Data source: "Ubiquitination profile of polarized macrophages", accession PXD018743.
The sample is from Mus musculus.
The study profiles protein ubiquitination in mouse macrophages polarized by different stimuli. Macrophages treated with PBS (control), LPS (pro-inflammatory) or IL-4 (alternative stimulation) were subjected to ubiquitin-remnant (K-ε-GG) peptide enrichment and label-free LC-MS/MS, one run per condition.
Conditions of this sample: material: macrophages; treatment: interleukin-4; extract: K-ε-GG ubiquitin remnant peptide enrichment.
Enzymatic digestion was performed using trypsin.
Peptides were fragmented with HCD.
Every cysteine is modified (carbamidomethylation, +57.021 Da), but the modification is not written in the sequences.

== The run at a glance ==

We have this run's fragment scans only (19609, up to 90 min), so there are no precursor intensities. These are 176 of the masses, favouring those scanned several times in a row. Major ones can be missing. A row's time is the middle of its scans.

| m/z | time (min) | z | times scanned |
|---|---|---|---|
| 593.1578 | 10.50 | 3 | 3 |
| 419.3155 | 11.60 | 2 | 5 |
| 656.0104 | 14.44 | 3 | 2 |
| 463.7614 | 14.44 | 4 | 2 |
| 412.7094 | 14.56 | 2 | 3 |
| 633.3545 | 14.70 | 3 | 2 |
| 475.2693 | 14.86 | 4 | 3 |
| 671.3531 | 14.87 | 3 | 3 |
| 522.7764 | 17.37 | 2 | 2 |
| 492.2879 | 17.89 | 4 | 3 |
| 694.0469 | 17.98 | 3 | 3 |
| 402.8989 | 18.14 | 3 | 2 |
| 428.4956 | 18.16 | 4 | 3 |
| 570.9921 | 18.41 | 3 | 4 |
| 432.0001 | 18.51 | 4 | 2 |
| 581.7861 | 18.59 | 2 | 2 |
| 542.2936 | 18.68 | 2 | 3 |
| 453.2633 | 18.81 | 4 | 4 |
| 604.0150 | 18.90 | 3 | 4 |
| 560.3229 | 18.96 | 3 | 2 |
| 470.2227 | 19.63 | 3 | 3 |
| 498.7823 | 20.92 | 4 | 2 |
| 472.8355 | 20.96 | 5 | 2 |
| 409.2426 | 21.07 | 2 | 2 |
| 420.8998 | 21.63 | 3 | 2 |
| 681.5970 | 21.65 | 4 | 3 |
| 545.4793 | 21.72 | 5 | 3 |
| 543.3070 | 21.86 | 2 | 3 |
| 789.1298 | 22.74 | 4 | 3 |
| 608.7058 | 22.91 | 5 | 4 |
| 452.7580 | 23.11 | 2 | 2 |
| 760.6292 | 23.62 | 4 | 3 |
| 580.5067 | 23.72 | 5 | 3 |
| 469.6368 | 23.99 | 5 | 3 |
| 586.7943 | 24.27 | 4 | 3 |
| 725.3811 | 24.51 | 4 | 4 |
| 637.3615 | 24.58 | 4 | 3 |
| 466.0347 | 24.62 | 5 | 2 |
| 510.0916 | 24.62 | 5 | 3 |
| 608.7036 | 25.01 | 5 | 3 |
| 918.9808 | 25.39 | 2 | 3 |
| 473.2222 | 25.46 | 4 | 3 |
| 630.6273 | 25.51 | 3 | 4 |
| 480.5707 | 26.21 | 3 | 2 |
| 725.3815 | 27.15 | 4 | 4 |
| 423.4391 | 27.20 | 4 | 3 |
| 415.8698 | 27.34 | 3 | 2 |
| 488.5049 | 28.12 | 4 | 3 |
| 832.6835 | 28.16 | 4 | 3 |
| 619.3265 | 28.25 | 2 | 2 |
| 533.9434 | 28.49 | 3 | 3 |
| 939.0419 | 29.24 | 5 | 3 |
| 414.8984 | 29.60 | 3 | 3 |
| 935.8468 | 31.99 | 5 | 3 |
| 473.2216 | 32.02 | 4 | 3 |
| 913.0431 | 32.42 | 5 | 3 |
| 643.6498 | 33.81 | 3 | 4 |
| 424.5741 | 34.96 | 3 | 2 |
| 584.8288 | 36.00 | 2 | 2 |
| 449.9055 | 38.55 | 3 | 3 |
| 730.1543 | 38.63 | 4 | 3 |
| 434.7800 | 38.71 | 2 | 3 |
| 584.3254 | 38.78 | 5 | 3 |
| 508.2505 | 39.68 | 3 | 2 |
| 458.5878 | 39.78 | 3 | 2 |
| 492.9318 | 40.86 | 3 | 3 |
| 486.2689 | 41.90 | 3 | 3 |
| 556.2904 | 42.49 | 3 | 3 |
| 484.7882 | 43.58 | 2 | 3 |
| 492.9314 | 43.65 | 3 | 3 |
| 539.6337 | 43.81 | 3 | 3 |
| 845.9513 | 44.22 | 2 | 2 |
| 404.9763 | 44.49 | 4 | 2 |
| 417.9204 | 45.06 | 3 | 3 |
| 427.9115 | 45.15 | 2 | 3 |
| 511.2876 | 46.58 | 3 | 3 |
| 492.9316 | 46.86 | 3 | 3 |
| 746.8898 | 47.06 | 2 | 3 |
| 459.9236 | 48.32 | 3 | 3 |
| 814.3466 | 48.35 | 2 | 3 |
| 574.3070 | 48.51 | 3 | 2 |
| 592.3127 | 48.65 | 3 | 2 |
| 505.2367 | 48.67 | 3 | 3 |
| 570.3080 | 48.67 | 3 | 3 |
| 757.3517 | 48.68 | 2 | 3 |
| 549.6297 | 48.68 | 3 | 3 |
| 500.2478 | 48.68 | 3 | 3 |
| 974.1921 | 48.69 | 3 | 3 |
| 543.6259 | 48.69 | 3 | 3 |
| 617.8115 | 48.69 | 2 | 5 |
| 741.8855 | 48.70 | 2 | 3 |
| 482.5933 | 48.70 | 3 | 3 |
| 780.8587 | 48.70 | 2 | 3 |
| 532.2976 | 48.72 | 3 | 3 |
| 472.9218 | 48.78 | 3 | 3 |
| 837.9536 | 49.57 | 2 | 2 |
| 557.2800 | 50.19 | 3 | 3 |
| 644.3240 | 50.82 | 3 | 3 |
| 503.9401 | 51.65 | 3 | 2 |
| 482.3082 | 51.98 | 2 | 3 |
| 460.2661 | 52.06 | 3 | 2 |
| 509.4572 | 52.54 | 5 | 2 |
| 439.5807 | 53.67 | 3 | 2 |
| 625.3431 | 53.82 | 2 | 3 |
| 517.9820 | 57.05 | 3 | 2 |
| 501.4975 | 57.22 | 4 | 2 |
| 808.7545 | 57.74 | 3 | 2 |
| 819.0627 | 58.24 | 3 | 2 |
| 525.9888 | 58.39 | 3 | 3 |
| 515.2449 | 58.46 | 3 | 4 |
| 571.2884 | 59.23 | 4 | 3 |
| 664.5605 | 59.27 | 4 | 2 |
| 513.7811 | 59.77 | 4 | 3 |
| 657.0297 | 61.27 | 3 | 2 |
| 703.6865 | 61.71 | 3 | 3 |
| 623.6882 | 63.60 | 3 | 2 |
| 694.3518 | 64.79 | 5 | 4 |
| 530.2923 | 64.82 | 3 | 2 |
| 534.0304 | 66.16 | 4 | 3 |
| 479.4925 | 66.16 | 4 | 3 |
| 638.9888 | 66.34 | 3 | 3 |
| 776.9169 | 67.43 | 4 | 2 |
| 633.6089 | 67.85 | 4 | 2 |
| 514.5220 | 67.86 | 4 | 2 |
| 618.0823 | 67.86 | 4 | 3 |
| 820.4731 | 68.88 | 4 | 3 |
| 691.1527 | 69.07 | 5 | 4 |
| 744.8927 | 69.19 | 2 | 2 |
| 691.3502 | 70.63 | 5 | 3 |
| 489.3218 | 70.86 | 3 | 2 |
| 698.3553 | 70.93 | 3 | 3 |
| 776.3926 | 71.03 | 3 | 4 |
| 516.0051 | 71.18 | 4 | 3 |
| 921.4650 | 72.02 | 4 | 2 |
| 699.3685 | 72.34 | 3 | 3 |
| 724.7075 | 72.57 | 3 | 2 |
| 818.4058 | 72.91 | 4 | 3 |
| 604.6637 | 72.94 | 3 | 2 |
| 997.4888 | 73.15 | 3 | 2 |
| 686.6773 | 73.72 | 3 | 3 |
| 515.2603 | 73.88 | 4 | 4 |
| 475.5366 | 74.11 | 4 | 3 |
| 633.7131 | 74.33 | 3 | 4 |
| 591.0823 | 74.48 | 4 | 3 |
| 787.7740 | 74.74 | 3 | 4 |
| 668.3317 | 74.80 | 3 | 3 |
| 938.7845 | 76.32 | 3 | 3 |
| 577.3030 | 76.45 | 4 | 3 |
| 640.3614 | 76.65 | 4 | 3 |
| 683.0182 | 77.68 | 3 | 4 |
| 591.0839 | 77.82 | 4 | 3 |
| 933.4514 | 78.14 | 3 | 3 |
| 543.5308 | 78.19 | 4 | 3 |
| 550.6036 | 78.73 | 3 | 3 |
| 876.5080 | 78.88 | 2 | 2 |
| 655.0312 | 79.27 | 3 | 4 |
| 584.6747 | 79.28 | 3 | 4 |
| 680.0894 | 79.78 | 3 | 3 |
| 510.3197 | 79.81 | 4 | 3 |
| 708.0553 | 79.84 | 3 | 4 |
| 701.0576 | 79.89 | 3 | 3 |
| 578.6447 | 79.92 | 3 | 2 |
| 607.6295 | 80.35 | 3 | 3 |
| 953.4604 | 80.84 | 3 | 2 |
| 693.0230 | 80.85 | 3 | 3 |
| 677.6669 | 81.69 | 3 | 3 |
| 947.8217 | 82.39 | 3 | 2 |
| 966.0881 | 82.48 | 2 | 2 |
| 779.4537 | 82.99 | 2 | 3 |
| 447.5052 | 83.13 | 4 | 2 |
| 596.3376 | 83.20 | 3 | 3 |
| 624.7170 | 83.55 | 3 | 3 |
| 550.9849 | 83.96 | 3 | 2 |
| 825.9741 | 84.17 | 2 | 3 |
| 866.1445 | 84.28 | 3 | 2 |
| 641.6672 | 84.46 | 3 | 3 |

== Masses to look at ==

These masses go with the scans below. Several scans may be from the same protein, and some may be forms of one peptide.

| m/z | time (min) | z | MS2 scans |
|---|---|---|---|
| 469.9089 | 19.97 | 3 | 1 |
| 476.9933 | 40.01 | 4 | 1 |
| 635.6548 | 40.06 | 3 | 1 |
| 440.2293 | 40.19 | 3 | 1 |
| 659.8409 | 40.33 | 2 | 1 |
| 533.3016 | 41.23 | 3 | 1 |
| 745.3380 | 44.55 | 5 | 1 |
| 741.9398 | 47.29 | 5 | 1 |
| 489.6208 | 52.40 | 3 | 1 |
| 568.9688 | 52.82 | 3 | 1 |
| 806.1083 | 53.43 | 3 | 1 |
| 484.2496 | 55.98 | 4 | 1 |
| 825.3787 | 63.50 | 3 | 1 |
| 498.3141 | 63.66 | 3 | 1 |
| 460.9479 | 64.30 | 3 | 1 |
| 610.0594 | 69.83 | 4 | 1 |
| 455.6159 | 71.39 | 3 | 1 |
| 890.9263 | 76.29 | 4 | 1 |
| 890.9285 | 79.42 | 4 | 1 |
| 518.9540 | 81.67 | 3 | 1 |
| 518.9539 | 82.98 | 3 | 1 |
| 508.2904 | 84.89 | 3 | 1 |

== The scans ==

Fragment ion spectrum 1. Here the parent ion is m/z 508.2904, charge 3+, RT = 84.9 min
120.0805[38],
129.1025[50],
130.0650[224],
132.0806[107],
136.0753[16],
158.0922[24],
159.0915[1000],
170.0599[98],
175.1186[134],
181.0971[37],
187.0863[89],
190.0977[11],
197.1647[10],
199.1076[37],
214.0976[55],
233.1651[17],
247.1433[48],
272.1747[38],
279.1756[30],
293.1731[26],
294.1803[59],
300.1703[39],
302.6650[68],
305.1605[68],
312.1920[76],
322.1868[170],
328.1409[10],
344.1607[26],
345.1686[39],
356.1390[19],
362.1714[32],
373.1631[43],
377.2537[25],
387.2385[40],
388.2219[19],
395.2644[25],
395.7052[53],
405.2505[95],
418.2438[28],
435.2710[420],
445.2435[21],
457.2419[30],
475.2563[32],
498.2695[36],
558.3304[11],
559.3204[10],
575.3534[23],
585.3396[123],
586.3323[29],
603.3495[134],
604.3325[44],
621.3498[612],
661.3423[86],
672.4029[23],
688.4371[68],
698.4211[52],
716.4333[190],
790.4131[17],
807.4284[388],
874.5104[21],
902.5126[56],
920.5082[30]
Proposed sequence: KIYPTIWWLFR - confident, 99%
Fragment matches: [(120.0805, "immonium F"), (136.0753, "immonium Y"), (158.0922, "y1-NH3"), (159.0915, "immonium W"), (175.1186, "y1"), (181.0971, "internal PT-H2O"), (199.1076, "internal PT"), (272.1747, "internal IW-CO"), (293.1731, "b5-H2O 2+"), (294.1803, "internal PTI-H2O"), (300.1703, "internal IW"), (302.6650, "y4-NH3 2+"), (305.1605, "y2-NH3"), (312.1920, "internal PTI"), (322.1868, "y2"), (344.1607, "internal YPT-H2O"), (345.1686, "internal WW-CO"), (362.1714, "internal YPT"), (373.1631, "internal WW"), (377.2537, "a3"), (387.2385, "b3-H2O"), (388.2219, "b3-NH3"), (395.7052, "y5-NH3 2+"), (405.2505, "b3"), (418.2438, "y3-NH3"), (435.2710, "y3"), (475.2563, "internal IYPT"), (498.2695, "internal PTIW"), (575.3534, "a5"), (585.3396, "b5-H2O"), (603.3495, "b5"), (621.3498, "y4"), (688.4371, "a6"), (698.4211, "b6-H2O"), (716.4333, "b6"), (807.4284, "y5"), (902.5126, "b7"), (920.5082, "y6")]

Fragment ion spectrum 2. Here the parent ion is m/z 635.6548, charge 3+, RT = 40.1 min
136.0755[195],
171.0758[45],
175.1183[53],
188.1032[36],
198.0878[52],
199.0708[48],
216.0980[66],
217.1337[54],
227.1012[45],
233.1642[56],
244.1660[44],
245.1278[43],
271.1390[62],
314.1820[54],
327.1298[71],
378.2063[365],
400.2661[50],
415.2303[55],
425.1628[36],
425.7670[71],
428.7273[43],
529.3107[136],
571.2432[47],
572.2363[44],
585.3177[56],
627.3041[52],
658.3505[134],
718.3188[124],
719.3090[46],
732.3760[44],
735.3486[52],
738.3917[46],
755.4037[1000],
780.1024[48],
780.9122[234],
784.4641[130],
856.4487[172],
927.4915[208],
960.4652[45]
Proposed sequence: QSEPFFK(gg)ATPEERPK - confident, 99%
Fragment matches: [(188.1032, "a2"), (198.0878, "b2-H2O"), (199.0708, "b2-NH3"), (216.0980, "b2"), (217.1337, "internal PF-CO"), (227.1012, "internal EP"), (244.1660, "y2"), (245.1278, "internal PF"), (314.1820, "internal K(gg)A"), (327.1298, "b3-H2O"), (378.2063, "y6 2+"), (400.2661, "y3"), (415.2303, "internal K(gg)AT"), (425.1628, "b4-NH3"), (428.7273, "y7 2+"), (529.3107, "y4"), (572.2363, "b5-NH3"), (585.3177, "y9 2+"), (658.3505, "y5"), (718.3188, "b6-H2O"), (719.3090, "b6-NH3"), (755.4037, "y6"), (780.9122, "y12 2+"), (856.4487, "y7"), (927.4915, "y8"), (960.4652, "b7-H2O")]

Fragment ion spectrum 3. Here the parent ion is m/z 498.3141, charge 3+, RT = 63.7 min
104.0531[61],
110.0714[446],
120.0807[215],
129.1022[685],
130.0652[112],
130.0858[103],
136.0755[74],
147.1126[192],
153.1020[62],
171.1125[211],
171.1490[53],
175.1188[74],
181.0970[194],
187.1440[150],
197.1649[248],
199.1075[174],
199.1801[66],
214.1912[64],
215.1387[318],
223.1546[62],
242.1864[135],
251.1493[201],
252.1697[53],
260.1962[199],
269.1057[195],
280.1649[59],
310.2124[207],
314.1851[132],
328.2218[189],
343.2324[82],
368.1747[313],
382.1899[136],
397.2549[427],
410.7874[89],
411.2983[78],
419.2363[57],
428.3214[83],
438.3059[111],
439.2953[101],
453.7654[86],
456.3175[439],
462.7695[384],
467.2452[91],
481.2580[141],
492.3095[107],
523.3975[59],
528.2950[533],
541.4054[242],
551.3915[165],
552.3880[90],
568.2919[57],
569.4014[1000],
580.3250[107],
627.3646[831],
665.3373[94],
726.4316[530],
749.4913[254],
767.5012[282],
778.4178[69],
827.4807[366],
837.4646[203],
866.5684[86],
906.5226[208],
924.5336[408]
Proposed sequence: KLTLLPTVVMHLK - confident, 99%
Fragment matches: [(104.0531, "immonium M"), (110.0714, "immonium H"), (129.1022, "y1-H2O"), (130.0858, "y1-NH3"), (147.1126, "y1"), (171.1125, "internal PT-CO"), (181.0970, "internal PT-H2O"), (187.1440, "internal LT-CO"), (199.1075, "internal PT"), (214.1912, "a2"), (215.1387, "internal LT"), (223.1546, "internal HL-CO"), (242.1864, "b2"), (251.1493, "internal HL"), (260.1962, "y2"), (269.1057, "internal MH"), (310.2124, "internal LTL-H2O"), (314.1851, "y5 2+"), (328.2218, "internal LTL"), (343.2324, "b3"), (368.1747, "internal VMH"), (382.1899, "internal MHL"), (397.2549, "y3"), (428.3214, "a4"), (438.3059, "b4-H2O"), (439.2953, "b4-NH3"), (453.7654, "y8-H2O 2+"), (456.3175, "b4"), (462.7695, "y8 2+"), (467.2452, "internal VVMH"), (481.2580, "internal VMHL"), (492.3095, "prec-H2O 3+"), (528.2950, "y4"), (541.4054, "a5"), (551.3915, "b5-H2O"), (569.4014, "b5"), (627.3646, "y5"), (726.4316, "y6"), (749.4913, "b7-H2O"), (767.5012, "b7"), (827.4807, "y7"), (866.5684, "b8"), (906.5226, "y8-H2O"), (924.5336, "y8")]

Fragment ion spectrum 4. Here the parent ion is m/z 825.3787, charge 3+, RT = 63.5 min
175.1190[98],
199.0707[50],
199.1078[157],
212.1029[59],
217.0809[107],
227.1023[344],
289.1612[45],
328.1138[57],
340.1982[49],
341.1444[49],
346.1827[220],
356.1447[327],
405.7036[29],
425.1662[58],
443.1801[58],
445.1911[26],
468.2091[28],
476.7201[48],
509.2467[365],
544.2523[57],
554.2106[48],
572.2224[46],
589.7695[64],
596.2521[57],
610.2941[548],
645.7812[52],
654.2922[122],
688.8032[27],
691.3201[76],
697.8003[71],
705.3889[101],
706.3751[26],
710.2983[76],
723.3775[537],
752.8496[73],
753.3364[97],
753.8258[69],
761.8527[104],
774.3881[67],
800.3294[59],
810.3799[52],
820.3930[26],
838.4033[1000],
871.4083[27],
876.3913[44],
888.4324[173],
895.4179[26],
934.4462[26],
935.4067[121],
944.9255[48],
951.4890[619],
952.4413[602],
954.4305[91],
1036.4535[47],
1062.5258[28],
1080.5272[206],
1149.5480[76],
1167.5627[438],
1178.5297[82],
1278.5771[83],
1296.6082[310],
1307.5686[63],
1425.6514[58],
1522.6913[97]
Proposed sequence: K(gg)PGM(ox)FFNPEESELDLTYGNR - confident, 99%
Fragment matches: [(175.1190, "y1"), (199.0707, "internal ES-H2O"), (199.1078, "internal PE-CO"), (212.1029, "internal NP"), (217.0809, "internal ES"), (227.1023, "internal PE"), (289.1612, "y2"), (340.1982, "b2"), (341.1444, "internal NPE"), (346.1827, "y3"), (356.1447, "internal PEE"), (443.1801, "internal PEES"), (445.1911, "internal SELD"), (468.2091, "b7-NH3 2+"), (476.7201, "b7 2+"), (509.2467, "y4"), (544.2523, "b4"), (572.2224, "internal PEESE"), (589.7695, "b9 2+"), (596.2521, "internal PGM(ox)FF"), (610.2941, "y5"), (645.7812, "b10-NH3 2+"), (654.2922, "b10 2+"), (688.8032, "b11-H2O 2+"), (691.3201, "b5"), (697.8003, "b11 2+"), (710.2983, "internal PGM(ox)FFN"), (723.3775, "y6"), (752.8496, "y13-H2O 2+"), (761.8527, "y13 2+"), (774.3881, "b6-CH4SO"), (876.3913, "b14 2+"), (888.4324, "b7-CH4SO"), (935.4067, "b7-NH3"), (951.4890, "y8"), (952.4413, "b7"), (1062.5258, "y9-H2O"), (1080.5272, "y9"), (1149.5480, "y10-H2O"), (1167.5627, "y10"), (1178.5297, "b9"), (1296.6082, "y11"), (1307.5686, "b10"), (1425.6514, "y12"), (1522.6913, "y13")]

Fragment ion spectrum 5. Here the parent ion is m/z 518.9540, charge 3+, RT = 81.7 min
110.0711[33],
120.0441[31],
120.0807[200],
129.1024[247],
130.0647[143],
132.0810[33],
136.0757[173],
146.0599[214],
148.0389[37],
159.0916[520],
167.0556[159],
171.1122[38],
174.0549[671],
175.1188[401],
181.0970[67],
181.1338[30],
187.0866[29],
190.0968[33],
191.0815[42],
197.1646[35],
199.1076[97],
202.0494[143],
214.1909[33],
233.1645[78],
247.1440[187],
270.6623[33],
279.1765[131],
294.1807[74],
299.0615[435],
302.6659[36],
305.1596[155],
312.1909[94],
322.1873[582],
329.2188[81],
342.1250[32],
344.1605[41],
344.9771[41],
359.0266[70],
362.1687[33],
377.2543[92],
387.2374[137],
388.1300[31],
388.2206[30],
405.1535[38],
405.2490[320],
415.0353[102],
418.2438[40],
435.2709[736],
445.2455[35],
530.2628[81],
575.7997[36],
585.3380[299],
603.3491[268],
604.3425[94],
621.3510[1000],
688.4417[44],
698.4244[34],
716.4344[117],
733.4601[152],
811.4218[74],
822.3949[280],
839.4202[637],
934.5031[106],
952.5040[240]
Against scan 1, this peptide measures about 31.99 Da heavier. Recurring here: scan 1's b3, b5, b6, y1, y2, y3 and y4. Moved by the same mass: that scan's b7 to 934.5031, y5 to 839.4202, y6 to 952.5040.
Proposed sequence: KIYPTIW(diox)WLFR - probable, 90%
Fragment matches: [(120.0807, "immonium F"), (136.0757, "immonium Y"), (159.0916, "immonium W"), (171.1122, "internal PT-CO"), (175.1188, "y1"), (181.0970, "internal PT-H2O"), (199.1076, "internal PT"), (214.1909, "a2"), (294.1807, "internal PTI-H2O"), (302.6659, "y4-NH3 2+"), (305.1596, "y2-NH3"), (312.1909, "internal PTI"), (322.1873, "y2"), (344.1605, "internal YPT-H2O"), (362.1687, "internal YPT"), (377.2543, "a3"), (387.2374, "b3-H2O"), (388.2206, "b3-NH3"), (405.1535, "internal W(diox)W"), (405.2490, "b3"), (418.2438, "y3-NH3"), (435.2709, "y3"), (530.2628, "internal PTIW(diox)"), (575.7997, "y8 2+"), (585.3380, "b5-H2O"), (603.3491, "b5"), (621.3510, "y4"), (688.4417, "a6"), (698.4244, "b6-H2O"), (716.4344, "b6"), (822.3949, "y5-NH3"), (839.4202, "y5"), (934.5031, "b7"), (952.5040, "y6")]

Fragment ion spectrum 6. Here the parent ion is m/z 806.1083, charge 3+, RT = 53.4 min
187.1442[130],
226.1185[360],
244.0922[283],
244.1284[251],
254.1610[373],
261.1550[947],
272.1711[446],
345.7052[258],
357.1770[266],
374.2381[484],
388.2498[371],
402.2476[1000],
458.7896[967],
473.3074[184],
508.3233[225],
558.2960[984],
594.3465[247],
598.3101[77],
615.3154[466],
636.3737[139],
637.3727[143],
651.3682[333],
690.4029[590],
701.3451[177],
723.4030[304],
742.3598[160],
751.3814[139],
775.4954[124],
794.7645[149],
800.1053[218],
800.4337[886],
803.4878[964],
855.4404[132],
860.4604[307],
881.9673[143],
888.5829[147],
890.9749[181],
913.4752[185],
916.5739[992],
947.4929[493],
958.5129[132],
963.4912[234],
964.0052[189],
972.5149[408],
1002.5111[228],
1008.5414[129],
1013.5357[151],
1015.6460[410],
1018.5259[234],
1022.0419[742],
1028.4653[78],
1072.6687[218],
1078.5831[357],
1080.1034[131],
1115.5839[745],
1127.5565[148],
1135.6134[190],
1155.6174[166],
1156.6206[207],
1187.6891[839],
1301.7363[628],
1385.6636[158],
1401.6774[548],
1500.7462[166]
Proposed sequence: RPHLSVILVGDNPASHSYVLNK - confident, 99%
Fragment matches: [(244.1284, "y2-NH3"), (254.1610, "b2"), (261.1550, "y2"), (345.7052, "b6 2+"), (374.2381, "y3"), (402.2476, "b7 2+"), (458.7896, "b8 2+"), (473.3074, "y4"), (508.3233, "b9 2+"), (558.2960, "y10 2+"), (594.3465, "b11 2+"), (615.3154, "y11 2+"), (636.3737, "y5"), (651.3682, "b12 2+"), (690.4029, "b6"), (701.3451, "y13 2+"), (723.4030, "y6"), (742.3598, "y14-NH3 2+"), (775.4954, "a7"), (800.1053, "prec-H2O 3+"), (800.4337, "prec-NH3 3+"), (803.4878, "b7"), (855.4404, "y16-NH3 2+"), (860.4604, "y7"), (881.9673, "b17-H2O 2+"), (888.5829, "a8"), (890.9749, "b17 2+"), (916.5739, "b8"), (947.4929, "y8"), (963.4912, "b18-H2O 2+"), (972.5149, "b18 2+"), (1015.6460, "b9"), (1018.5259, "y9"), (1022.0419, "b19 2+"), (1072.6687, "b10"), (1078.5831, "b20 2+"), (1115.5839, "y10"), (1135.6134, "b21 2+"), (1187.6891, "b11"), (1301.7363, "b12"), (1401.6774, "y13"), (1500.7462, "y14")]

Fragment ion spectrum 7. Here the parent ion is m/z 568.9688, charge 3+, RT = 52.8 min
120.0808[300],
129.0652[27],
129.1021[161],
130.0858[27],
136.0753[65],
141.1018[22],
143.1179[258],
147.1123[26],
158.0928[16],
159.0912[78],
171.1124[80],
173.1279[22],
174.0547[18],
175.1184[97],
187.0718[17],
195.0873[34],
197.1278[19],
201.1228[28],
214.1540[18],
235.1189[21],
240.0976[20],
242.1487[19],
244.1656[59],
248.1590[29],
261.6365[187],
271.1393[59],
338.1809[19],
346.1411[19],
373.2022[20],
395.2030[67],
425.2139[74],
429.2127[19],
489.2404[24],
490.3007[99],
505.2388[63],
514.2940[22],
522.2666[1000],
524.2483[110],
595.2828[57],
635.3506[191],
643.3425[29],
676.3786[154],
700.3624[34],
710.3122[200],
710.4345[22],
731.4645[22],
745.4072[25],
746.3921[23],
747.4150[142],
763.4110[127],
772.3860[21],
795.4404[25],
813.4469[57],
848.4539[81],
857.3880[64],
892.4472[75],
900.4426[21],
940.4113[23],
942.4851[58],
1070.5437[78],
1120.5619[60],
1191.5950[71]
Proposed sequence: GLTK(gg)ADIEQLPSYR - confident, 99%
Fragment matches: [(136.0753, "immonium Y"), (143.1179, "a2"), (158.0928, "y1-NH3"), (171.1124, "b2"), (175.1184, "y1"), (187.0718, "internal AD"), (214.1540, "internal QL-CO"), (242.1487, "internal QL"), (244.1656, "a3"), (261.6365, "y4 2+"), (338.1809, "y2"), (373.2022, "y6-H2O 2+"), (425.2139, "y3"), (505.2388, "y4-NH3"), (514.2940, "b4"), (522.2666, "y4"), (635.3506, "y5"), (700.3624, "b6"), (763.4110, "y6"), (795.4404, "b7-H2O"), (813.4469, "b7"), (892.4472, "y7"), (942.4851, "b8"), (1070.5437, "b9"), (1120.5619, "y9"), (1191.5950, "y10")]

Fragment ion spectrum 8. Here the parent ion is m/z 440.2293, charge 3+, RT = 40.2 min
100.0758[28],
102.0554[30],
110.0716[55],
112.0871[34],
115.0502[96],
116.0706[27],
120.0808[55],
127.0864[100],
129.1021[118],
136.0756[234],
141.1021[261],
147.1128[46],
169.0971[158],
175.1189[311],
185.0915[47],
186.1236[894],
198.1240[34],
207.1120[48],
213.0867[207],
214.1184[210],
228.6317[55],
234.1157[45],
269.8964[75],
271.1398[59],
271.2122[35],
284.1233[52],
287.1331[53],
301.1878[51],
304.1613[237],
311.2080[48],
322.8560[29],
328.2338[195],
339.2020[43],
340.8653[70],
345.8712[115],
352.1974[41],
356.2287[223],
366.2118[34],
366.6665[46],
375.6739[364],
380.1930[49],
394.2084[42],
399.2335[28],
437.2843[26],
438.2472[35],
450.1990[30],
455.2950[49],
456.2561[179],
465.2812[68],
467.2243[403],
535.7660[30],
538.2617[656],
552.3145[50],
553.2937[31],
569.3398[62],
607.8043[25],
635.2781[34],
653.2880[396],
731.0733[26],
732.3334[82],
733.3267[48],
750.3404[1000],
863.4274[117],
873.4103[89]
Proposed sequence: NVK(gg)LPDAYER - confident, 99%
Fragment matches: [(102.0554, "immonium E"), (112.0871, "immonium R-NH3"), (136.0756, "immonium Y"), (175.1189, "y1"), (185.0915, "internal PD-CO"), (186.1236, "a2"), (213.0867, "internal PD"), (214.1184, "b2"), (228.6317, "b3 2+"), (234.1157, "y3 2+"), (284.1233, "internal PDA"), (287.1331, "y2-NH3"), (304.1613, "y2"), (328.2338, "internal K(gg)L-CO"), (356.2287, "internal K(gg)L"), (366.6665, "y6-H2O 2+"), (375.6739, "y6 2+"), (438.2472, "b3-H2O"), (450.1990, "y3-NH3"), (455.2950, "internal VK(gg)L"), (456.2561, "b3"), (467.2243, "y3"), (538.2617, "y4"), (552.3145, "b4-NH3"), (569.3398, "b4"), (635.2781, "y5-H2O"), (653.2880, "y5"), (732.3334, "y6-H2O"), (750.3404, "y6"), (863.4274, "y7")]

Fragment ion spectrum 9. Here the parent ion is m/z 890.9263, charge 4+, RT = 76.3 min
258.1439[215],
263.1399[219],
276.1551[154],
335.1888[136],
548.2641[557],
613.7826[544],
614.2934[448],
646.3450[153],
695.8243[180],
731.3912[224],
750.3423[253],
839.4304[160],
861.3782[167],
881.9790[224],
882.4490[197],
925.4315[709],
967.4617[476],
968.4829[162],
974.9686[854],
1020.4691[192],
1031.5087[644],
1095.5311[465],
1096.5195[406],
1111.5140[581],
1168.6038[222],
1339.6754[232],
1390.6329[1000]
Proposed sequence: DVM(ox)QNHLLQMLCLVAMEKPATTGSDDVRDEK - probable, 90%
Fragment matches: [(258.1439, "y2-H2O"), (276.1551, "y2"), (548.2641, "b9 2+"), (613.7826, "b10 2+"), (646.3450, "y5"), (695.8243, "y13 2+"), (750.3423, "b12 2+"), (925.4315, "y17 2+"), (967.4617, "b8"), (974.9686, "y18 2+"), (1020.4691, "y9"), (1031.5087, "y19 2+"), (1095.5311, "b9"), (1111.5140, "y20 2+"), (1390.6329, "y13")]

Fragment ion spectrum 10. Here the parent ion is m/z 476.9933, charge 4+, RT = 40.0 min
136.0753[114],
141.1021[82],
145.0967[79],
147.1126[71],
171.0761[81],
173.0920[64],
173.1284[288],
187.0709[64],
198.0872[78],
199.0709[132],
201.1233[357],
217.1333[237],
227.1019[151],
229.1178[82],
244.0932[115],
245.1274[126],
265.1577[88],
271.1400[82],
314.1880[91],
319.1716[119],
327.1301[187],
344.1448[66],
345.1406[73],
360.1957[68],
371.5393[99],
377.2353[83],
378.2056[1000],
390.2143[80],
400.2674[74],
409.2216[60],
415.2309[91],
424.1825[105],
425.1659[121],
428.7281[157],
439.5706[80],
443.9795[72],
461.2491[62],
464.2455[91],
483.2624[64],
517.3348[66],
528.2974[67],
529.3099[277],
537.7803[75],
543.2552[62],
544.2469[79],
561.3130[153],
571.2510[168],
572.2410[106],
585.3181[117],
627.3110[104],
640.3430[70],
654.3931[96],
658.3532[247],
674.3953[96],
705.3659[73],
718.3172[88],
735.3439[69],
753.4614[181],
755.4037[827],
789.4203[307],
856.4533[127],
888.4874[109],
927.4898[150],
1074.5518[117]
The same neutral mass as scan 2, in a different charge state and at about the same time. The peaks in common include scan 2's y4, y5, y6, y6 2+, y7, y7 2+, y8 and y9 2+.
Proposed sequence: QSEPFFK(gg)ATPEERPK - confident, 99%
Fragment matches: [(145.0967, "internal AT-CO"), (147.1126, "y1"), (173.0920, "internal AT"), (198.0872, "b2-H2O"), (199.0709, "b2-NH3"), (217.1333, "internal PF-CO"), (227.1019, "internal EP"), (245.1274, "internal PF"), (265.1577, "y4 2+"), (327.1301, "b3-H2O"), (345.1406, "b3"), (378.2056, "y6 2+"), (390.2143, "internal FK(gg)"), (400.2674, "y3"), (415.2309, "internal K(gg)AT"), (424.1825, "b4-H2O"), (425.1659, "b4-NH3"), (428.7281, "y7 2+"), (439.5706, "y10 3+"), (461.2491, "internal FK(gg)A"), (464.2455, "y8 2+"), (529.3099, "y4"), (571.2510, "b5-H2O"), (572.2410, "b5-NH3"), (585.3181, "y9 2+"), (640.3430, "y5-H2O"), (658.3532, "y5"), (718.3172, "b6-H2O"), (755.4037, "y6"), (856.4533, "y7"), (927.4898, "y8")]

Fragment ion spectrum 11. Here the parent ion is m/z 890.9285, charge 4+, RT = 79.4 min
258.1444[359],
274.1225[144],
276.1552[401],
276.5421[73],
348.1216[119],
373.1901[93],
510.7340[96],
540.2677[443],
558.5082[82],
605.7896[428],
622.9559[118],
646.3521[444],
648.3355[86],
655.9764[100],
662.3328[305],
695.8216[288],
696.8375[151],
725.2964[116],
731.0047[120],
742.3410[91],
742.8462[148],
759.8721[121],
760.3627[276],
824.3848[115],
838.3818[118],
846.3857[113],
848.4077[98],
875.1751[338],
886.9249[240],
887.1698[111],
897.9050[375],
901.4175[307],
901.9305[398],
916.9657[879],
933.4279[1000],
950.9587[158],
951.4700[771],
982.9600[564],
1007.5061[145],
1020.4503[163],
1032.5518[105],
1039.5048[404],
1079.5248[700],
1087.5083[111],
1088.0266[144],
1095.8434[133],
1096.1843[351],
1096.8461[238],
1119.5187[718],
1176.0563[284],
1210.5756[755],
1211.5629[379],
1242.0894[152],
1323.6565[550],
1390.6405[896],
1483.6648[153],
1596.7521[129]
The same precursor as scan 9, but 3 min later. A modification may sit on another residue here, which would move the fragments between the two sites. Shared peaks include scan 9's y2, y5, y9, y13 and y13 2+.
Proposed sequence: DVMQNHLLQMLCLVAM(ox)EKPATTGSDDVRDEK - confident, 99%
Fragment matches: [(258.1444, "y2-H2O"), (274.1225, "internal LC"), (276.1552, "y2"), (348.1216, "internal AM(ox)E"), (373.1901, "internal LQM"), (510.7340, "y9 2+"), (540.2677, "b9 2+"), (605.7896, "b10 2+"), (646.3521, "y5"), (662.3328, "b11 2+"), (695.8216, "y13 2+"), (725.2964, "b6"), (742.3410, "b12 2+"), (742.8462, "b12 2+ isotope"), (759.8721, "y14 2+"), (824.3848, "y15 2+"), (838.3818, "b7"), (848.4077, "b14 2+"), (897.9050, "y16 2+"), (933.4279, "y17 2+"), (950.9587, "y18-CH4SO 2+"), (951.4700, "b8"), (982.9600, "y18 2+"), (1007.5061, "y19-CH4SO 2+"), (1020.4503, "y9"), (1039.5048, "y19 2+"), (1079.5248, "b9"), (1095.8434, "b29 3+"), (1096.1843, "b29 3+ isotope"), (1119.5187, "y20 2+"), (1176.0563, "y21 2+"), (1210.5756, "b10"), (1323.6565, "b11"), (1390.6405, "y13"), (1483.6648, "b12"), (1596.7521, "b13")]

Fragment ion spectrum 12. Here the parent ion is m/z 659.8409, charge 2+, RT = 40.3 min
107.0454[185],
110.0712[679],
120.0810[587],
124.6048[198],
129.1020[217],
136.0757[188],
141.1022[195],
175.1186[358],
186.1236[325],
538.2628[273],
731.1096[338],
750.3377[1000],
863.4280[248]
Same neutral mass as scan 8, at another charge and at about the same time. Shared peaks include that scan's y1, y4, y6 and y7.
Proposed sequence: NVK(gg)LPDAYER - probable, 90%
Fragment matches: [(136.0757, "immonium Y"), (175.1186, "y1"), (186.1236, "a2"), (538.2628, "y4"), (750.3377, "y6"), (863.4280, "y7")]

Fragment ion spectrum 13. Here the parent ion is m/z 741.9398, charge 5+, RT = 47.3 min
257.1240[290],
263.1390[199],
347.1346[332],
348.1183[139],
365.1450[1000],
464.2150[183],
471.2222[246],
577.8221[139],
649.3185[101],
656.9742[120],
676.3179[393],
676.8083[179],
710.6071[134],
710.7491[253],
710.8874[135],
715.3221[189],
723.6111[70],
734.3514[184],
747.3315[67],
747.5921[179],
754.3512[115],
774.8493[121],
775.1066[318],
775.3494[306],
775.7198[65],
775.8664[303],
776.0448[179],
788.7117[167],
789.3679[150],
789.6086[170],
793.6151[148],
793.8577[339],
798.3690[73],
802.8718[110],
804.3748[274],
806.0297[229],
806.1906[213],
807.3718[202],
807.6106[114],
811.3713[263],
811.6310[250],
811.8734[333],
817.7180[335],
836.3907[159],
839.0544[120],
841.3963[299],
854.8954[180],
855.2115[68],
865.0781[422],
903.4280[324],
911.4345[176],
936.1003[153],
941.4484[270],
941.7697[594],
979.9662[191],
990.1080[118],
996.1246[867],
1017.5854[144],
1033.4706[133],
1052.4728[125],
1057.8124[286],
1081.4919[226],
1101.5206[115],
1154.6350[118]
Proposed sequence: NSYVAGQYDDAASYK(gg)HLNSHMNALHQGMQANR - confident, 99%
Fragment matches: [(257.1240, "internal AGQ"), (263.1390, "internal YV"), (347.1346, "b3-H2O"), (348.1183, "b3-NH3"), (365.1450, "b3"), (464.2150, "b4"), (471.2222, "y8 2+"), (676.3179, "y6"), (734.3514, "y18 3+"), (754.3512, "y13 2+"), (788.7117, "y19 3+"), (789.3679, "y14-NH3 2+"), (804.3748, "y7"), (817.7180, "y20 3+"), (841.3963, "y21 3+"), (854.8954, "y15 2+"), (865.0781, "y22 3+"), (903.4280, "y23 3+"), (911.4345, "y16 2+"), (941.4484, "y8"), (941.7697, "y24 3+"), (979.9662, "y17 2+"), (996.1246, "y25 3+"), (1057.8124, "y27 3+"), (1081.4919, "y28 3+")]

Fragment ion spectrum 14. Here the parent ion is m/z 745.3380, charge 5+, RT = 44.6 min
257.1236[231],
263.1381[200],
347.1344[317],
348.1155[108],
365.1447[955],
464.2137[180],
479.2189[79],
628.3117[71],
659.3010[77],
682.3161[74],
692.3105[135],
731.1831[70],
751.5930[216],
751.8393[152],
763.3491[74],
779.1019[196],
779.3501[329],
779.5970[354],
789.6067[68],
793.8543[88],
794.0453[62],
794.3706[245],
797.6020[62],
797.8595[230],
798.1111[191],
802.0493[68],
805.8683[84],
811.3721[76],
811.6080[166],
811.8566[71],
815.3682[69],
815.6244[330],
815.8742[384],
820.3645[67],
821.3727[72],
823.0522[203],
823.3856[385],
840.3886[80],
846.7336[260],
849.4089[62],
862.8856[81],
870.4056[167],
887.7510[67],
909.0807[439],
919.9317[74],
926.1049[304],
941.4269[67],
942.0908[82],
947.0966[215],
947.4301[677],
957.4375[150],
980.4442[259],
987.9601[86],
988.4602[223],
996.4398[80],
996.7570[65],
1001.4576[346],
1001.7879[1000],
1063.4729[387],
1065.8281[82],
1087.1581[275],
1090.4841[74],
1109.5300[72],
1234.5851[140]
Proposed sequence: NSYVAGQYDDAASYK(gg)HLNSHMNALHQGM(ox)QANR as its M+1 isotope - probable, 90%; else NSYVAGQYDDAASYK(gg)HLN(deam)SHMNALHQGM(ox)QANR - unlikely, 5%
Deamidation and a 13C precursor both add about 1 Da.
Fragment matches (best match): [(257.1236, "internal AGQ"), (347.1344, "b3-H2O"), (348.1155, "b3-NH3"), (365.1447, "b3"), (464.2137, "b4"), (479.2189, "y8 2+"), (628.3117, "y6-CH4SO"), (692.3105, "y6"), (779.3501, "b20 3+"), (794.0453, "y19 3+"), (805.8683, "y14 2+"), (820.3645, "y7"), (821.3727, "y7 isotope"), (823.0522, "y20 3+"), (823.3856, "y20 3+ isotope"), (846.7336, "y21 3+"), (862.8856, "y15 2+"), (870.4056, "y22 3+"), (947.0966, "y24 3+"), (947.4301, "y24 3+ isotope"), (957.4375, "y8"), (987.9601, "y17 2+"), (988.4602, "y17 2+ isotope"), (1001.4576, "y25 3+"), (1001.7879, "y25 3+ isotope")]

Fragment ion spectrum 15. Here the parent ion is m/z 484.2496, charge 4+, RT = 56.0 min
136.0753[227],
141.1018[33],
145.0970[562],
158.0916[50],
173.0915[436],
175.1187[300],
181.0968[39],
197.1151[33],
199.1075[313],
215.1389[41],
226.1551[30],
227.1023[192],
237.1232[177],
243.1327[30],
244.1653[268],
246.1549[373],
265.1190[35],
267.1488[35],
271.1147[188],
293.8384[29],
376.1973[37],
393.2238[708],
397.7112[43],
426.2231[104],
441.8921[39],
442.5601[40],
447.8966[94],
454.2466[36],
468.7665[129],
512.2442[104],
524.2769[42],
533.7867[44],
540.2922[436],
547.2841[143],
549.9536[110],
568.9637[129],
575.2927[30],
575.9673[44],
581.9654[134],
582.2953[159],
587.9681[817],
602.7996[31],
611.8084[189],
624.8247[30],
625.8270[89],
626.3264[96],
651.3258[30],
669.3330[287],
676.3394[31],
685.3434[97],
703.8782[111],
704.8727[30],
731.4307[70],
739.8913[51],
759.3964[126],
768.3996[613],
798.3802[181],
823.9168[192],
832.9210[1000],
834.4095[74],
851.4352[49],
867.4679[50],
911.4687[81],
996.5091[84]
Proposed sequence: ATPEERPK(gg)LEEFFAR - confident, 99%
Fragment matches: [(145.0970, "a2"), (158.0916, "y1-NH3"), (173.0915, "b2"), (175.1187, "y1"), (181.0968, "internal TP-H2O"), (197.1151, "y3 2+"), (199.1075, "internal TP"), (215.1389, "internal LE-CO"), (227.1023, "internal PE"), (243.1327, "internal LE"), (246.1549, "y2"), (376.1973, "y3-NH3"), (393.2238, "y3"), (512.2442, "internal PEER"), (540.2922, "y4"), (587.9681, "y13 3+"), (625.8270, "y9 2+"), (626.3264, "y9 2+ isotope"), (651.3258, "y5-H2O"), (669.3330, "y5"), (703.8782, "y10 2+"), (759.3964, "y11-H2O 2+"), (768.3996, "y11 2+"), (798.3802, "y6"), (823.9168, "y12-H2O 2+"), (832.9210, "y12 2+"), (851.4352, "internal PEERPK(gg)")]

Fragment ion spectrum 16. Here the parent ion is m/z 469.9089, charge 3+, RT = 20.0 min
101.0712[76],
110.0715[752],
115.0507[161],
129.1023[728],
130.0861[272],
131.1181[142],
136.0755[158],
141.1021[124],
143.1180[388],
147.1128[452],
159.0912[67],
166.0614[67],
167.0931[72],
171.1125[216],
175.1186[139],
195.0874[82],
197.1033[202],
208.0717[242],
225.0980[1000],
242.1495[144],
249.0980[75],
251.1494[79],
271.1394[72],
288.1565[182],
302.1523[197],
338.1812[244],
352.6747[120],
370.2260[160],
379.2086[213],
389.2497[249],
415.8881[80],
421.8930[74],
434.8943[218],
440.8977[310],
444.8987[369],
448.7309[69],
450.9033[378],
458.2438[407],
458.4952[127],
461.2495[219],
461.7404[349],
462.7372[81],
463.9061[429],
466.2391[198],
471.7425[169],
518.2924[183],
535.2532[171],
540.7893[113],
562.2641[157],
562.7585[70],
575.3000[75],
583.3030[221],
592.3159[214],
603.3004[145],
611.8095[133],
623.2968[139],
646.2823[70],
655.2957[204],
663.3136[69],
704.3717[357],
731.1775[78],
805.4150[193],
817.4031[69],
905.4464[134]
Proposed sequence: SHIQHTWEK(gg)K - confident, 99%
Fragment matches: [(101.0712, "immonium Q"), (110.0715, "immonium H"), (129.1023, "y1-H2O"), (130.0861, "y1-NH3"), (147.1128, "y1"), (159.0912, "immonium W"), (197.1033, "a2"), (225.0980, "b2"), (242.1495, "internal IQ"), (251.1494, "internal HI"), (302.1523, "b5 2+"), (338.1812, "b3"), (352.6747, "b6 2+"), (379.2086, "internal HIQ"), (389.2497, "y2"), (440.8977, "y9 3+"), (462.7372, "y6-H2O 2+"), (463.9061, "prec-H2O 3+"), (466.2391, "b4"), (471.7425, "y6 2+"), (518.2924, "y3"), (575.3000, "a5"), (583.3030, "y8-H2O 2+"), (592.3159, "y8 2+"), (603.3004, "b5"), (704.3717, "y4"), (805.4150, "y5")]

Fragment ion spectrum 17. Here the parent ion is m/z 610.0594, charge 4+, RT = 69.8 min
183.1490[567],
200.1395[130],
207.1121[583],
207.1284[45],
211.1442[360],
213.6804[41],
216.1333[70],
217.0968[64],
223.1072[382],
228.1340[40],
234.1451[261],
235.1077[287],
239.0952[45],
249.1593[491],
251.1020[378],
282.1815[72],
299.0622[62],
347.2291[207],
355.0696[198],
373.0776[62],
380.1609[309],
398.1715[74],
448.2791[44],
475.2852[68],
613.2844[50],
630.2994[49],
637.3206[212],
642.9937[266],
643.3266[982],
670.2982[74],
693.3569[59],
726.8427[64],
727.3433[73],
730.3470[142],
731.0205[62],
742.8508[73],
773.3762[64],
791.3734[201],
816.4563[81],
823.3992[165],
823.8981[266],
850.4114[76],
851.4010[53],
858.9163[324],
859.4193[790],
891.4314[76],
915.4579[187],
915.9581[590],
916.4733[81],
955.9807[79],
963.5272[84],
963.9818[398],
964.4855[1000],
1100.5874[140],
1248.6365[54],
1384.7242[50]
Proposed sequence: FSYIPLATCHFHFNNLQLSK - confident, 99%
Fragment matches: [(207.1121, "a2"), (216.1333, "y2-H2O"), (217.0968, "b2-H2O"), (234.1451, "y2"), (235.1077, "b2"), (282.1815, "internal PLA"), (347.2291, "y3"), (380.1609, "b3-H2O"), (398.1715, "b3"), (475.2852, "y4"), (642.9937, "y16 3+"), (816.4563, "y7"), (823.3992, "y13 2+"), (823.8981, "y13 2+ isotope"), (850.4114, "y14-NH3 2+"), (858.9163, "y14 2+"), (915.4579, "y15 2+"), (963.5272, "y8"), (963.9818, "y16 2+"), (1100.5874, "y9"), (1384.7242, "y11")]

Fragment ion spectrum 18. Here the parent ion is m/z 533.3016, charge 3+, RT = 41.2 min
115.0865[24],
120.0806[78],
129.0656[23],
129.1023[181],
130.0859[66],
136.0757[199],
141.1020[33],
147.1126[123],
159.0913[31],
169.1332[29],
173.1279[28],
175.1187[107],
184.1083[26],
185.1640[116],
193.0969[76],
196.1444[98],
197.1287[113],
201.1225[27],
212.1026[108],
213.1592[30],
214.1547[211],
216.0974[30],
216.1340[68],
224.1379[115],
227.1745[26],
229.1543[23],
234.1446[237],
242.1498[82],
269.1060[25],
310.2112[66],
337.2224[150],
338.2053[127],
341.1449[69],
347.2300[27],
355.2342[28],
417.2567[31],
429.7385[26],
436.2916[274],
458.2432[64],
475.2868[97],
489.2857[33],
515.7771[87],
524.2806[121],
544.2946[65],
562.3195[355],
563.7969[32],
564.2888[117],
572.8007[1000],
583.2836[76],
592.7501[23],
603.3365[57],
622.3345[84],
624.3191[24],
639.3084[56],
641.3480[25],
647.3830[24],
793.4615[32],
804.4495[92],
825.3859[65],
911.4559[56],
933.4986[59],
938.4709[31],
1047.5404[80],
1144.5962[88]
Proposed sequence: QLIVPNEK(gg)SGALSK - confident, 99%
Fragment matches: [(129.0656, "internal GA"), (129.1023, "y1-H2O"), (130.0859, "y1-NH3"), (147.1126, "y1"), (169.1332, "internal VP-CO"), (184.1083, "internal PN-CO"), (185.1640, "internal IV-CO"), (197.1287, "internal VP"), (201.1225, "y4-NH3 2+"), (212.1026, "internal PN"), (213.1592, "internal IV"), (214.1547, "a2"), (216.0974, "internal SGA"), (216.1340, "y2-H2O"), (224.1379, "b2-H2O"), (227.1745, "internal LI"), (234.1446, "y2"), (242.1498, "b2"), (310.2112, "internal IVP"), (337.2224, "b3-H2O"), (338.2053, "b3-NH3"), (341.1449, "internal PNE"), (347.2300, "y3"), (355.2342, "b3"), (436.2916, "b4-H2O"), (458.2432, "y8-H2O 2+"), (475.2868, "y5"), (562.3195, "y6"), (563.7969, "y10-H2O 2+"), (564.2888, "y10-NH3 2+"), (572.8007, "y10 2+"), (583.2836, "internal PNEK(gg)"), (622.3345, "y11 2+"), (647.3830, "b6-H2O"), (804.4495, "y7"), (933.4986, "y8"), (1047.5404, "y9"), (1144.5962, "y10")]

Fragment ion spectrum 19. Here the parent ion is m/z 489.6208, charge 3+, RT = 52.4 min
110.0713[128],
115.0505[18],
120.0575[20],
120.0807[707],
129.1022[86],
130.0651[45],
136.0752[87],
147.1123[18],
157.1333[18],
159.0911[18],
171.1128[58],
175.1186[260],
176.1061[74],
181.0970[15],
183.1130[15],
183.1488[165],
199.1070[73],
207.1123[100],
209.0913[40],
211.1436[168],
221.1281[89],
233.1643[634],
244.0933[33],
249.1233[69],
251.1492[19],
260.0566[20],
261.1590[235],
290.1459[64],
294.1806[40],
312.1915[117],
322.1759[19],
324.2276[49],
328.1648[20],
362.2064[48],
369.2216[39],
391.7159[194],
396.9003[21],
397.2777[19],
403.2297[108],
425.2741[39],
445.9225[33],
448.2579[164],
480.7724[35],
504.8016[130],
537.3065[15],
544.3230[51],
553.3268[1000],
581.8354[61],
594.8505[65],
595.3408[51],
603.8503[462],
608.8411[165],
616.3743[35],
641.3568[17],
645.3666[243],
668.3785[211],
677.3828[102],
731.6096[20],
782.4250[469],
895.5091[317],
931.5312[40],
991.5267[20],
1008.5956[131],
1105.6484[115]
Proposed sequence: IFTPLLHK(gg)IDR - confident, 99%
Fragment matches: [(110.0713, "immonium H"), (120.0807, "immonium F"), (171.1128, "internal TP-CO"), (175.1186, "y1"), (181.0970, "internal TP-H2O"), (183.1488, "internal PL-CO"), (199.1070, "internal TP"), (211.1436, "internal PL"), (221.1281, "internal FT-CO"), (233.1643, "a2"), (249.1233, "internal FT"), (251.1492, "internal LH"), (261.1590, "b2"), (290.1459, "y2"), (294.1806, "internal TPL-H2O"), (312.1915, "internal TPL"), (324.2276, "internal PLL"), (362.2064, "b3"), (369.2216, "y8 3+"), (391.7159, "y5 2+"), (403.2297, "y3"), (425.2741, "internal TPLL"), (448.2579, "y6 2+"), (504.8016, "y7 2+"), (544.3230, "y8-H2O 2+"), (553.3268, "y8 2+"), (594.8505, "y9-H2O 2+"), (595.3408, "y9-NH3 2+"), (603.8503, "y9 2+"), (645.3666, "y4"), (668.3785, "y10-H2O 2+"), (677.3828, "y10 2+"), (782.4250, "y5"), (895.5091, "y6"), (1008.5956, "y7"), (1105.6484, "y8")]

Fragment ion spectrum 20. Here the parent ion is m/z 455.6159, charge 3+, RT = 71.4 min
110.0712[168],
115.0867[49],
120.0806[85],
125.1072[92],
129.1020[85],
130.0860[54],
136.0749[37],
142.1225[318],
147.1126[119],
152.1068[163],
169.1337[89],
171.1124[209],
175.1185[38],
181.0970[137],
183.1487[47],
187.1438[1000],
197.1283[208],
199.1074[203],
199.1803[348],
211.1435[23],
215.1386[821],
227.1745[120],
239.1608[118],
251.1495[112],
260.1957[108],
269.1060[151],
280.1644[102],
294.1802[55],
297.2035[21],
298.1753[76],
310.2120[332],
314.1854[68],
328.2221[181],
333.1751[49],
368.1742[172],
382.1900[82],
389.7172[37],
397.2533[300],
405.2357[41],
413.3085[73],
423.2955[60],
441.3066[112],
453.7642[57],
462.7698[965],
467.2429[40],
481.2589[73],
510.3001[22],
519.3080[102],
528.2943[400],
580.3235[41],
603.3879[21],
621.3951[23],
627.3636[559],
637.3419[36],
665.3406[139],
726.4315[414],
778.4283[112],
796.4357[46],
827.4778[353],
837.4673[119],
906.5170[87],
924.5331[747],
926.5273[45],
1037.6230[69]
Relative to scan 3, the neutral mass is about 128.09 Da lighter. Recurring here: that scan's y3, y4, y5, y5 2+, y6, y7, y8 and y8 2+. Moved by the same mass: scan 3's b3 to 215.1386 (b2 here), b4 to 328.2221 (b3 here), b5 to 441.3066 (b4 here).
Proposed sequence: LTLLPTVVMHLK - confident, 99%
Fragment matches: [(110.0712, "immonium H"), (129.1020, "y1-H2O"), (130.0860, "y1-NH3"), (147.1126, "y1"), (171.1124, "internal PT-CO"), (181.0970, "internal PT-H2O"), (183.1487, "internal LP-CO"), (187.1438, "a2"), (197.1283, "b2-H2O"), (199.1074, "internal PT"), (199.1803, "internal LL-CO"), (211.1435, "internal LP"), (215.1386, "b2"), (227.1745, "internal LL"), (251.1495, "internal HL"), (260.1957, "y2"), (269.1060, "internal MH"), (280.1644, "internal PTV-H2O"), (298.1753, "internal PTV"), (310.2120, "b3-H2O"), (314.1854, "y5 2+"), (328.2221, "b3"), (368.1742, "internal VMH"), (382.1900, "internal MHL"), (397.2533, "y3"), (405.2357, "y7-H2O 2+"), (413.3085, "a4"), (423.2955, "b4-H2O"), (441.3066, "b4"), (453.7642, "y8-H2O 2+"), (462.7698, "y8 2+"), (467.2429, "internal VVMH"), (481.2589, "internal VMHL"), (519.3080, "y9 2+"), (528.2943, "y4"), (621.3951, "b6-H2O"), (627.3636, "y5"), (665.3406, "internal PTVVMH"), (726.4315, "y6"), (827.4778, "y7"), (906.5170, "y8-H2O"), (924.5331, "y8"), (1037.6230, "y9")]

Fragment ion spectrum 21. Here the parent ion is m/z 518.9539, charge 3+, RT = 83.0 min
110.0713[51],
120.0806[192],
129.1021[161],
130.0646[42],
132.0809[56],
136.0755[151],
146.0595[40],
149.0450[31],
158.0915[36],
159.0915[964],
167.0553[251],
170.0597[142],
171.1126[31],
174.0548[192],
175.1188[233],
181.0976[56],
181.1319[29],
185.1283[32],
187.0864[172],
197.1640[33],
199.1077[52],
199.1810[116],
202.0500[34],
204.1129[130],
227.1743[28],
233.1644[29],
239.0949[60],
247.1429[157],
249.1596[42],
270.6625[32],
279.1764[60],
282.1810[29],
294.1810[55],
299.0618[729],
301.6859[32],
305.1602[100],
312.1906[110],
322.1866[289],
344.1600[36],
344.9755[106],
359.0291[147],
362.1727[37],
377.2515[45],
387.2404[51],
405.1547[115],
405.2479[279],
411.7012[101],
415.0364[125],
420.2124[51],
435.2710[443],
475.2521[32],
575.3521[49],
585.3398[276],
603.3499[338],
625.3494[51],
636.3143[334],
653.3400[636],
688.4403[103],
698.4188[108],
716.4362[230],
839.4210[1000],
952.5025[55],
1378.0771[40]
Same precursor as scan 5. A modification may sit on another residue here, which would move the fragments between the two sites. The peaks in common include that scan's b3, b5, b6, y1, y2, y3, y5 and y6.
Proposed sequence: KIYPTIWW(diox)LFR - probable, 90%
Fragment matches: [(120.0806, "immonium F"), (136.0755, "immonium Y"), (158.0915, "y1-NH3"), (159.0915, "immonium W"), (171.1126, "internal PT-CO"), (175.1188, "y1"), (181.0976, "internal PT-H2O"), (199.1077, "internal PT"), (294.1810, "internal PTI-H2O"), (305.1602, "y2-NH3"), (312.1906, "internal PTI"), (322.1866, "y2"), (344.1600, "internal YPT-H2O"), (362.1727, "internal YPT"), (377.2515, "a3"), (387.2404, "b3-H2O"), (405.1547, "internal WW(diox)"), (405.2479, "b3"), (411.7012, "y5-NH3 2+"), (420.2124, "y5 2+"), (435.2710, "y3"), (475.2521, "internal IYPT"), (575.3521, "a5"), (585.3398, "b5-H2O"), (603.3499, "b5"), (636.3143, "y4-NH3"), (653.3400, "y4"), (688.4403, "a6"), (698.4188, "b6-H2O"), (716.4362, "b6"), (839.4210, "y5"), (952.5025, "y6")]

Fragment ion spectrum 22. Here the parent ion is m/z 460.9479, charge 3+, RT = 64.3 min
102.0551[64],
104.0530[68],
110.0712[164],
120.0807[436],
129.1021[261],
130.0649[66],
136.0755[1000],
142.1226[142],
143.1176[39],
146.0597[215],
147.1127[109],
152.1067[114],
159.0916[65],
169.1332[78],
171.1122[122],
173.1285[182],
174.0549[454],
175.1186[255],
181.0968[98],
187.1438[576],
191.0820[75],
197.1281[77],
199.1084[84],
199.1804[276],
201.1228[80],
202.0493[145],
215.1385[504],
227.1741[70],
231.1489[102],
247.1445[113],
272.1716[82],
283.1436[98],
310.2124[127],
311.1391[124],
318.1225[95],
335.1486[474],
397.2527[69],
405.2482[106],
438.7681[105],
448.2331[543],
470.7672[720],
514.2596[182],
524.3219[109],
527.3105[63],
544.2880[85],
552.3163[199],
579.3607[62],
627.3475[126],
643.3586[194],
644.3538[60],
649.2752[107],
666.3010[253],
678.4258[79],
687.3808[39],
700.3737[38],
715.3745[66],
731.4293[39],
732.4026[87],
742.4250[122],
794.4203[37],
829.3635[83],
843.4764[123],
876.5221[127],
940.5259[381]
Relative to scan 20, this peptide measures about 16.00 Da heavier. The peaks in common include that scan's b2, y1 and y3. Moved by the same mass: scan 20's y4 to 544.2880, y5 to 643.3586, y6 to 742.4250, y7 to 843.4764, y8 to 940.5259.
Proposed sequence: LTLLPTVVM(ox)HLK - confident, 99%
Fragment matches: [(104.0530, "immonium M"), (110.0712, "immonium H"), (129.1021, "y1-H2O"), (147.1127, "y1"), (187.1438, "a2"), (197.1281, "b2-H2O"), (215.1385, "b2"), (310.2124, "b3-H2O"), (397.2527, "y3"), (438.7681, "y8-CH4SO 2+"), (470.7672, "y8 2+"), (527.3105, "y9 2+"), (544.2880, "y4"), (552.3163, "b10-H2O 2+"), (579.3607, "y5-CH4SO"), (643.3586, "y5"), (678.4258, "y6-CH4SO"), (742.4250, "y6"), (843.4764, "y7"), (940.5259, "y8")]

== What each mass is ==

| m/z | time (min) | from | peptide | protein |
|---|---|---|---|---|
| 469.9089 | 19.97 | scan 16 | SHIQHTWEK(gg)K | Gvin4 |
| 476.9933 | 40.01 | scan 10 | QSEPFFK(gg)ATPEERPK | G6pdx (or a close relative) |
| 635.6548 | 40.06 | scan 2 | QSEPFFK(gg)ATPEERPK | G6pdx (or a close relative) |
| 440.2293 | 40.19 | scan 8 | NVK(gg)LPDAYER | G6pdx |
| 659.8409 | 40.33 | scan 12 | NVK(gg)LPDAYER | G6pdx |
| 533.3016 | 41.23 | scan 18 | QLIVPNEK(gg)SGALSK | Ap3b1 |
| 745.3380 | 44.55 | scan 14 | NSYVAGQYDDAASYK(gg)HLNSHMNALHQGM(ox)QANR as its M+1 isotope | G6pdx |
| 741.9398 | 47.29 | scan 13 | NSYVAGQYDDAASYK(gg)HLNSHMNALHQGMQANR | G6pdx |
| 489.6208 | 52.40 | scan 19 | IFTPLLHK(gg)IDR | G6pdx |
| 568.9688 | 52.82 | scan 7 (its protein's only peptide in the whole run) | GLTK(gg)ADIEQLPSYR | Rnf38 (or a close relative) (rests on one peptide) |
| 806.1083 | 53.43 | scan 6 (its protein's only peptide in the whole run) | RPHLSVILVGDNPASHSYVLNK | Mthfd2 (rests on one peptide) |
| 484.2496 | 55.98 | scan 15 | ATPEERPK(gg)LEEFFAR | G6pdx |
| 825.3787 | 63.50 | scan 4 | K(gg)PGM(ox)FFNPEESELDLTYGNR | G6pdx |
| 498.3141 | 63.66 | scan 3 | KLTLLPTVVMHLK | Iws1 |
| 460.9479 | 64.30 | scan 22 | LTLLPTVVM(ox)HLK | Iws1 |
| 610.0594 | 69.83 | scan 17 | FSYIPLATCHFHFNNLQLSK | Gvin4 |
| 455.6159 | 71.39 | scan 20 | LTLLPTVVMHLK | Iws1 |
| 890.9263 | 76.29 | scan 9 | DVM(ox)QNHLLQMLCLVAMEKPATTGSDDVRDEK | G6pdx |
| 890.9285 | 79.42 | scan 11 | DVMQNHLLQMLCLVAM(ox)EKPATTGSDDVRDEK | G6pdx |
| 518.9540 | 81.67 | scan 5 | KIYPTIW(diox)WLFR | G6pdx (or a close relative) |
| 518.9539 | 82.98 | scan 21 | KIYPTIWW(diox)LFR | G6pdx (or a close relative) |
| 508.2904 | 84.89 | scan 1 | KIYPTIWWLFR | G6pdx (or a close relative) |

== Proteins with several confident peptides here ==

- Scans 1, 2, 4, 5, 8, 9, 10, 11, 12, 13, 14, 15, 19 and 21: 8 peptides of Glucose-6-phosphate 1-dehydrogenase X (G6pdx, Q00612). These scans cover residues 47-57, 83-136, 258-288, 408-427, 430-439 and 464-474 of its 515 residues. 2 of the peptides could also come from a close relative.
- Scans 3, 20 and 22: 2 peptides of Protein IWS1 homolog (Iws1, Q8C1D8). These scans cover residues 534-546 of its 766 residues.
- Scans 16 and 17: 2 peptides of Uncharacterized protein (Gvin4, Q8C9P2). These scans cover residues 64-73 and 296-315 of its 377 residues.